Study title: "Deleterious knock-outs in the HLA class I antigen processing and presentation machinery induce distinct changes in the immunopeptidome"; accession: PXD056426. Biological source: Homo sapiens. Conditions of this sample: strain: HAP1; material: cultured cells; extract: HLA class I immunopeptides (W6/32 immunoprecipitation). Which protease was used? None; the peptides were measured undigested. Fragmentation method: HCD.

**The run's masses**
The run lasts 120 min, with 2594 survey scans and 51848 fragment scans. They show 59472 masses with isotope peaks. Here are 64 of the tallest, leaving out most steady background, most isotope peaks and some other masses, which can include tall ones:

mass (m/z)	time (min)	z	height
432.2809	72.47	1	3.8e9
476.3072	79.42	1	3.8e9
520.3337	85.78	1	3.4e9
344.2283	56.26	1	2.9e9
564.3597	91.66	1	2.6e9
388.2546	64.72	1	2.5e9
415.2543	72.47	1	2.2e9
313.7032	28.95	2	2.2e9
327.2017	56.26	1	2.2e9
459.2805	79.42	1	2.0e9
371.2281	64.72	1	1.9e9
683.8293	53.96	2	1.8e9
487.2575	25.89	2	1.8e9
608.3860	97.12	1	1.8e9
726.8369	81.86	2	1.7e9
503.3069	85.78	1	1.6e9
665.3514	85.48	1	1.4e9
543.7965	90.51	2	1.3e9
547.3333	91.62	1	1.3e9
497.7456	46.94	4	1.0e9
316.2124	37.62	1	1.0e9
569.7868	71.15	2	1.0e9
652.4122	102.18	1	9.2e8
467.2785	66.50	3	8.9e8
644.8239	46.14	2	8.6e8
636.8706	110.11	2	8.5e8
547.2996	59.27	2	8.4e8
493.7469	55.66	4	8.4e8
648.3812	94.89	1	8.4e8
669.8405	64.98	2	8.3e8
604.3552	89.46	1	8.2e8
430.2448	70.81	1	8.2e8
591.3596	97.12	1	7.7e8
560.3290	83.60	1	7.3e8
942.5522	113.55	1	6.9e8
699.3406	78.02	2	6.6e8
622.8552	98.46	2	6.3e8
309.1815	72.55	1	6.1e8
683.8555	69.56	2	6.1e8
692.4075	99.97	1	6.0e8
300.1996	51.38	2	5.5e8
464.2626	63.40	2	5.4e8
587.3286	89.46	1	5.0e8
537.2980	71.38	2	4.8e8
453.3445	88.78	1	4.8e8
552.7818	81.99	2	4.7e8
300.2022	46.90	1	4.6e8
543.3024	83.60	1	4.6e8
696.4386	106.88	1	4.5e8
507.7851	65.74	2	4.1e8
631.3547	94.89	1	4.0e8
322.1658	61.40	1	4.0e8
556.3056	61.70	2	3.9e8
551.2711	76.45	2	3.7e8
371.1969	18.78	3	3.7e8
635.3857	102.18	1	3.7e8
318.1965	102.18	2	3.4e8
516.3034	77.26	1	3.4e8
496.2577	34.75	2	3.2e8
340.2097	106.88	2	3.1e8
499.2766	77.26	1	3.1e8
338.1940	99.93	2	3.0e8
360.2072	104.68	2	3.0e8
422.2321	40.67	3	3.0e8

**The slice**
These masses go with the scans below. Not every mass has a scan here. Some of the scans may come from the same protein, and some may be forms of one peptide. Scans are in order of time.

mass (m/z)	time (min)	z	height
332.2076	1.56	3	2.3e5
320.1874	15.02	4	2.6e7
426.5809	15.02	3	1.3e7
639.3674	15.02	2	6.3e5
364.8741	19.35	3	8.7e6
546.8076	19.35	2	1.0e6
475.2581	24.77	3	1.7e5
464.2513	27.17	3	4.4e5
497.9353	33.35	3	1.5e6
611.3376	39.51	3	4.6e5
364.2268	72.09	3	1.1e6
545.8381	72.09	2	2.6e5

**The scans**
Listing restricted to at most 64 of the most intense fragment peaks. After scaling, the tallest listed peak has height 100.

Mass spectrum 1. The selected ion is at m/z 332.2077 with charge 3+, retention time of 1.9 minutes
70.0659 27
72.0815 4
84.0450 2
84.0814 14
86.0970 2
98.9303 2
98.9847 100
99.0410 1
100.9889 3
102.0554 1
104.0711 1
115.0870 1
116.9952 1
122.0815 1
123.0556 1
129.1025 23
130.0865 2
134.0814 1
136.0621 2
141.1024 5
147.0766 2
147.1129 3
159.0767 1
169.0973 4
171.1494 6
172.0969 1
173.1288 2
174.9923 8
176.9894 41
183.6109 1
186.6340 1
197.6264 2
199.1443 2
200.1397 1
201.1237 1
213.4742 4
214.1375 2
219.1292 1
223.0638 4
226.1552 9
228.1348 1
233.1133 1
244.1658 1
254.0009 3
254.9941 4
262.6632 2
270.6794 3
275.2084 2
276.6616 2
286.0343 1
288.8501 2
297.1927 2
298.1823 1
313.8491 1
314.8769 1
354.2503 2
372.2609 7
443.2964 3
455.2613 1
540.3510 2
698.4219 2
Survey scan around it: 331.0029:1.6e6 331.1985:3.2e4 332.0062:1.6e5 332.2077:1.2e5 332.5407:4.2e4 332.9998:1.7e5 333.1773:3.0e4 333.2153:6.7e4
Match: PAKSAPAPKK
Match confidence: 99%
Assigned peaks:
70.0659 P immonium
84.0814 K-NH3 immonium
129.1025 y1-H2O
130.0865 y1-NH3
141.1024 a2
147.1129 y1
169.0973 b2
183.6109 b4-H2O++
186.6340 y3++
219.1292 b5-H2O++
228.1348 b5++
270.6794 y5++
275.2084 y2
276.6616 b6++
297.1927 b3
354.2503 y3-H2O
372.2609 y3
443.2964 y4
455.2613 b5
540.3510 y5
698.4219 y7

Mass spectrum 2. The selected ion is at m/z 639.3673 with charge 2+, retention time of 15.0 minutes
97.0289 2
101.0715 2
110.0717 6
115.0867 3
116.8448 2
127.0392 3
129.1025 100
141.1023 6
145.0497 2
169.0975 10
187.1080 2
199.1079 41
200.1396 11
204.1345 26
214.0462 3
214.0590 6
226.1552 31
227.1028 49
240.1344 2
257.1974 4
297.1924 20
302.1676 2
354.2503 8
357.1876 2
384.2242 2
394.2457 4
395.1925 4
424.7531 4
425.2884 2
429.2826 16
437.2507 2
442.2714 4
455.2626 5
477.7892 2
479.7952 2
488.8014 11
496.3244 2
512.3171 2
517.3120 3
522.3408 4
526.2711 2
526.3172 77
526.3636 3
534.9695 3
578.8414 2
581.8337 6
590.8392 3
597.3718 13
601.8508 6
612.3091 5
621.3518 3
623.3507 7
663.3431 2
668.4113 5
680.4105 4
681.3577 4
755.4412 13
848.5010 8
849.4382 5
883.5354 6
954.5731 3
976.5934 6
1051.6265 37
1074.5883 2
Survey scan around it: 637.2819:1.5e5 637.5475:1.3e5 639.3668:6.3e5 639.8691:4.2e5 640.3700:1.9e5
Match: PEPAKSAPAPKKG
Match confidence: 99%
Assigned peaks:
141.1023 internal PA-CO
169.0975 internal PA
187.1080 y2-NH3
199.1079 a2
200.1396 internal AK
204.1345 y2
226.1552 internal PK
227.1028 b2
240.1344 internal APA
257.1974 internal KK
297.1924 internal PAK
354.2503 internal PKK
384.2242 internal PAKS
394.2457 internal PAPK
395.1925 b4
425.2884 internal APKK
429.2826 y4
442.2714 y9++
455.2626 internal PAKSA
477.7892 y10++
517.3120 y11-H2O++
522.3408 internal PAPKK
526.3172 y11++
581.8337 y12-H2O++
590.8392 y12++
597.3718 y6
601.8508 b12++
663.3431 b7-H2O
668.4113 y7
681.3577 b7
755.4412 y8
883.5354 y9
954.5731 y10
1051.6265 y11
1074.5883 b11

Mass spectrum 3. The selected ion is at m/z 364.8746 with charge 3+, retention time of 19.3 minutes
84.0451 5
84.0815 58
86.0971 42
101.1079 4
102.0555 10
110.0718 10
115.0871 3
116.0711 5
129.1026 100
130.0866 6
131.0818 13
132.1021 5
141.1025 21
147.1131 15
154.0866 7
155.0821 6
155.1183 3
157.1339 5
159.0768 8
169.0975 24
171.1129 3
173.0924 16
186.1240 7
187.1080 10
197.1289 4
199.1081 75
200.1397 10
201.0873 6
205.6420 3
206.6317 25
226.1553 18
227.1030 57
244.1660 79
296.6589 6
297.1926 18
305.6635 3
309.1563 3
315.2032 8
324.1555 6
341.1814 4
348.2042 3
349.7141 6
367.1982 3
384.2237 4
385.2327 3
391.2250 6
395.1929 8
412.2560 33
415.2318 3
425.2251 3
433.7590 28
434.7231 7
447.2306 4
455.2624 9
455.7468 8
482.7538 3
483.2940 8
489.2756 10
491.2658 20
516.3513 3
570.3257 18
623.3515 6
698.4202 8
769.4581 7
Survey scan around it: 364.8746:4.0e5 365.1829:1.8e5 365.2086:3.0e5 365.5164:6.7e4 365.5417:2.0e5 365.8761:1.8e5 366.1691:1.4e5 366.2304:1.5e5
Relative to scan 2, this peptide measures about 185.12 Da lighter. The peaks in common include that scan's b2 and b4. Shifted by that mass: scan 2's y4 to 244.1660 (y2 here), y6 to 412.2560 (y4 here), y7 to 483.2940 (y5 here), y8 to 570.3257 (y6 here), y9 to 698.4202 (y7 here).
Match: PEPAKSAPAPK
Match confidence: 99%
Assigned peaks:
84.0451 E-H2O immonium
84.0815 K-NH3 immonium
101.1079 K immonium
102.0555 E immonium
129.1026 y1-H2O
130.0866 y1-NH3
131.0818 internal SA-CO
141.1025 internal PA-CO
147.1131 y1
159.0768 internal SA
169.0975 internal PA
199.1081 a2
200.1397 internal AK
206.6317 y4++
226.1553 y2-H2O
227.1030 b2
244.1660 y2
296.6589 b6-H2O++
297.1926 y3-H2O
305.6635 b6++
315.2032 y3
324.1555 b3
341.1814 b7++
349.7141 y7++
367.1982 a4
384.2237 internal PAKS
385.2327 y8++
395.1929 b4
412.2560 y4
425.2251 b9++
433.7590 y9++
455.2624 internal PAKSA
483.2940 y5
489.2756 y10-H2O++
570.3257 y6
698.4202 y7
769.4581 y8

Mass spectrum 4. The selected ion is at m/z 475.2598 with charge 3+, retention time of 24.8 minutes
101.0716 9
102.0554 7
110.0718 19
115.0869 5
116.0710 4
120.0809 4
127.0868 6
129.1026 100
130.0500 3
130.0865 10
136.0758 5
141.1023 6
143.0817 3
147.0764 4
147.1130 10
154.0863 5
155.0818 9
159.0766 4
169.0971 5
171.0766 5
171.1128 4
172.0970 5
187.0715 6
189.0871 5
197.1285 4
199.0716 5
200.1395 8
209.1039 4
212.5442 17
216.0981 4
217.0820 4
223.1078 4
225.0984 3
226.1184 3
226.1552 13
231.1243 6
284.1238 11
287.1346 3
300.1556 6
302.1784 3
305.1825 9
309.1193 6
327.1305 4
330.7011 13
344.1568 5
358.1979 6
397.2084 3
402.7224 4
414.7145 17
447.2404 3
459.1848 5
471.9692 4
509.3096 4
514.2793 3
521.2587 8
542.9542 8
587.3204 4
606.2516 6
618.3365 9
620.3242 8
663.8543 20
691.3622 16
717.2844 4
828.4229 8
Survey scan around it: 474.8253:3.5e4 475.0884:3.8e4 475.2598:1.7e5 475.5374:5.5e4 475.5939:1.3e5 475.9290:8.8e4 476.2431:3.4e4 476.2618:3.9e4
Match: PGELAKHAVSEGTK
Match confidence: 99%
Assigned peaks:
102.0554 E immonium
110.0718 H immonium
116.0710 y2-NH3++
127.0868 a2
129.1026 y1-H2O
130.0865 y1-NH3
147.1130 y1
155.0818 b2
209.1039 y4-NH3++
284.1238 b3
300.1556 internal GEL
305.1825 y3
358.1979 b7-H2O++
397.2084 b4
402.7224 b8++
414.7145 y8++
514.2793 y10++
521.2587 y5
620.3242 y6
663.8543 y13++
691.3622 y7
828.4229 y8

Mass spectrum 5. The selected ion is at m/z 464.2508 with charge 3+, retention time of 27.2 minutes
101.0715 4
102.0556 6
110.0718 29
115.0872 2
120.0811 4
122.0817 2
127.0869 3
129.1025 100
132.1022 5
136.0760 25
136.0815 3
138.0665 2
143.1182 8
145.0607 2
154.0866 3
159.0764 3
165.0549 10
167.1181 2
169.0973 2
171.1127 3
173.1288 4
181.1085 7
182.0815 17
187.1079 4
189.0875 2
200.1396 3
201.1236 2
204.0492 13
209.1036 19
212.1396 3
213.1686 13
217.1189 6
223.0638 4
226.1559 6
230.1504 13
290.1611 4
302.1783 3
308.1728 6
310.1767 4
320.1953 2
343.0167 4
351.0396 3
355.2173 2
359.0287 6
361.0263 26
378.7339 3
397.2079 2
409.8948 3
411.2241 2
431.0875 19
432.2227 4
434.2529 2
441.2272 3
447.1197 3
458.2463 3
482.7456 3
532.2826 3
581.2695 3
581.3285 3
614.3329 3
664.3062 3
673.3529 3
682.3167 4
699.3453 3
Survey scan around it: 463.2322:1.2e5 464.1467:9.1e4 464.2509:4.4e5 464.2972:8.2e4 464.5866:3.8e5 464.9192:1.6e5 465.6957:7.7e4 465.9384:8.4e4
Match: HAVSEGTKAVTKY
Match confidence: 99%
Assigned peaks:
102.0556 E immonium
110.0718 H immonium
136.0760 Y immonium
181.1085 a2
182.0815 y1
209.1036 b2
290.1611 b3-H2O
308.1728 b3
310.1767 y2
355.2173 y6++
411.2241 y3
432.2227 b9-H2O++
434.2529 y8++
441.2272 b9++
458.2463 parent-H2O+++
532.2826 b11-H2O++
581.2695 b6
581.3285 y5
664.3062 b7-H2O
682.3167 b7

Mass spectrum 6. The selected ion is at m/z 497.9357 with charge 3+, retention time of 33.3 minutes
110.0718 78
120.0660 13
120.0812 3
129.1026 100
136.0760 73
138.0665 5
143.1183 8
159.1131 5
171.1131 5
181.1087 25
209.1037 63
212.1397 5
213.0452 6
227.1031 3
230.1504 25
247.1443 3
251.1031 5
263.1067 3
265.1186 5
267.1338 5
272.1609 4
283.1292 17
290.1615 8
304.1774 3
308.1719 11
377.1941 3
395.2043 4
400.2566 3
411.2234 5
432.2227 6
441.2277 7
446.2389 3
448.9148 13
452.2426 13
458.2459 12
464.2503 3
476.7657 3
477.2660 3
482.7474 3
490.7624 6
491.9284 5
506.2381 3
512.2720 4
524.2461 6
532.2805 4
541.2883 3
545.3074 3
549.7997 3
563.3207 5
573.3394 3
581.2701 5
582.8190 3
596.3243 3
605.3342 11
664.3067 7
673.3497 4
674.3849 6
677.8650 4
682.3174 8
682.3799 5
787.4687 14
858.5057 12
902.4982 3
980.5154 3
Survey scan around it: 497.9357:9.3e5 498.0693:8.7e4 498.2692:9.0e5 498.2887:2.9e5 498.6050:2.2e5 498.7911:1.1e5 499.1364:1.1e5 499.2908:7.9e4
Against scan 5, the neutral mass is about 101.05 Da heavier. Shared peaks include scan 5's b2, b3, b6, b7 and b9++. Moved by the same mass: scan 5's y1 to 283.1292 (y2 here), y2 to 411.2234 (y3 here), y3 to 512.2720 (y4 here), y5 to 682.3799 (y6 here).
Match: HAVSEGTKAVTKYT
Match confidence: 99%
Assigned peaks:
110.0718 H immonium
120.0660 y1
136.0760 Y immonium
143.1183 internal AV-CO
171.1131 internal AV
181.1087 a2
209.1037 b2
212.1397 internal TK-H2O
230.1504 internal TK
265.1186 y2-H2O
272.1609 internal AVT
283.1292 y2
290.1615 b3-H2O
308.1719 b3
377.1941 b4-H2O
395.2043 b4
400.2566 internal TKAV
411.2234 y3
432.2227 b9-H2O++
441.2277 b9++
452.2426 y13+++
490.7624 b10++
491.9284 parent-H2O+++
506.2381 b5-H2O
512.2720 y4
524.2461 b5
532.2805 b11-H2O++
541.2883 b11++
581.2701 b6
596.3243 b12-H2O++
605.3342 b12++
664.3067 b7-H2O
677.8650 y13++
682.3174 b7
682.3799 y6
980.5154 b10

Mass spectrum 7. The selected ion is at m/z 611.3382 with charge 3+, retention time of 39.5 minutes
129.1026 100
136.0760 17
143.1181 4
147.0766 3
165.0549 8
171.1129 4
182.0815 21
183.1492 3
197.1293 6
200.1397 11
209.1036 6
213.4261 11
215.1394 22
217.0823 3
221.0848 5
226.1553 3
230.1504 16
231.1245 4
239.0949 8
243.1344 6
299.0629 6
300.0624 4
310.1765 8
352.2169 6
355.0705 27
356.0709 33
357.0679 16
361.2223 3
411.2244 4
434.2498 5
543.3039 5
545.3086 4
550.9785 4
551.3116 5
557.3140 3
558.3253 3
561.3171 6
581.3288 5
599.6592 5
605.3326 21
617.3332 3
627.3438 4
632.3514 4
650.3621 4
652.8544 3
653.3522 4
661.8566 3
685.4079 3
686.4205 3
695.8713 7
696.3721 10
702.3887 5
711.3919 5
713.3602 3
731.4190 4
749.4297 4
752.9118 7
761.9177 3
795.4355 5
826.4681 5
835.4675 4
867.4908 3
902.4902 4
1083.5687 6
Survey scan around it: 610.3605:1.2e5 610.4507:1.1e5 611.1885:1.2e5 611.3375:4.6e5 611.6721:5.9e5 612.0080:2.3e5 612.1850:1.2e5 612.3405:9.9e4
Against scan 5, this peptide measures about 441.26 Da heavier. Shared peaks include scan 5's y1, y2, y3, y5 and y8++. Shifted by that mass, divided by the ion's charge: scan 5's b2 to 650.3621 (b6 here), b3 to 749.4297 (b7 here), b9++ to 661.8566 (b13++ here).
Match: ELAKHAVSEGTKAVTKY
Match confidence: 99%
Assigned peaks:
136.0760 Y immonium
147.0766 y2-NH3++
182.0815 y1
215.1394 a2
243.1344 b2
310.1765 y2
411.2244 y3
434.2498 y8++
561.3171 b5-H2O
581.3288 y5
605.3326 parent-H2O+++
617.3332 b12-H2O++
627.3438 y12++
632.3514 b6-H2O
650.3621 b6
652.8544 b13-H2O++
653.3522 b13-H2O++ M+1
661.8566 b13++
695.8713 y13++
696.3721 y13++ M+1
702.3887 b14-H2O++
711.3919 b14++
731.4190 b7-H2O
749.4297 b7
752.9118 b15-H2O++
761.9177 b15++
795.4355 y15++
867.4908 y8
1083.5687 y10

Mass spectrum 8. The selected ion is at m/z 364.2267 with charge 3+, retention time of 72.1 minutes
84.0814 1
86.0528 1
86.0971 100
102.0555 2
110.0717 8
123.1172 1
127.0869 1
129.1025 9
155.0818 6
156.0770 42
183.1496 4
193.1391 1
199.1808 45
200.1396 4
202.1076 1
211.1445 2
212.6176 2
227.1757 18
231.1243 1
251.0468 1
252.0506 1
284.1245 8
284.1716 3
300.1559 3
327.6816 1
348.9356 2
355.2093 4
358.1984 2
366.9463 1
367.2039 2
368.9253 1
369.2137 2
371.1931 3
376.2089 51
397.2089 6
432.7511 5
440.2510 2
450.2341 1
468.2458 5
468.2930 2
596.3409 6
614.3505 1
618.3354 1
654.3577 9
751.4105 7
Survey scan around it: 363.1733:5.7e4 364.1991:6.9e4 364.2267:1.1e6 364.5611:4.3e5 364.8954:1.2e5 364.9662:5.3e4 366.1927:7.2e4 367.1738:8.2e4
Match: LLLPGELAKH
Match confidence: 99%
Assigned peaks:
84.0814 K-NH3 immonium
86.0971 L/I immonium
102.0555 E immonium
110.0717 H immonium
127.0869 internal PG-CO
155.0818 internal PG
156.0770 y1
183.1496 internal LP-CO
199.1808 a2
200.1396 internal AK
211.1445 internal LP
227.1757 b2
284.1245 internal PGE
284.1716 y2
300.1559 internal GEL
327.6816 y6++
355.2093 y3
367.2039 y7-H2O++
371.1931 internal GELA
376.2089 y7++
397.2089 internal LPGE
432.7511 y8++
468.2458 internal PGELA
468.2930 y4
596.3409 internal PGELAK
654.3577 y6
751.4105 y7

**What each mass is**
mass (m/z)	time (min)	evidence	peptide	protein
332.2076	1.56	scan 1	PAKSAPAPKK	H2BC12 (or a close relative)
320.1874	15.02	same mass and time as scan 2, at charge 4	PEPAKSAPAPKKG	H2BC12 (or a close relative)
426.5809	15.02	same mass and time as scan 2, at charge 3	PEPAKSAPAPKKG	H2BC12 (or a close relative)
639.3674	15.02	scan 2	PEPAKSAPAPKKG	H2BC12 (or a close relative)
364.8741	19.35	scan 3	PEPAKSAPAPK	H2BC12 (or a close relative)
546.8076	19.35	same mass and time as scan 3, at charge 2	PEPAKSAPAPK	H2BC12 (or a close relative)
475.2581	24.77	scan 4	PGELAKHAVSEGTK	H2BC12 (or a close relative)
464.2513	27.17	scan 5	HAVSEGTKAVTKY	H2BC12 (or a close relative)
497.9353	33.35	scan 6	HAVSEGTKAVTKYT	H2BC12 (or a close relative)
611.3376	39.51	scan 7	ELAKHAVSEGTKAVTKY	H2BC12 (or a close relative)
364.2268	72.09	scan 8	LLLPGELAKH	H2BC12 (or a close relative)
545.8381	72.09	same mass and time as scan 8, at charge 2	LLLPGELAKH	H2BC12 (or a close relative)

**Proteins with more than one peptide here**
- Scans 1, 2, 3, 4, 5, 6, 7 and 8: 8 peptides of Histone H2B type 1-K (H2BC12, O60814). These scans cover residues 2-14 and 101-123 of its 126 residues. Each could also come from a close relative.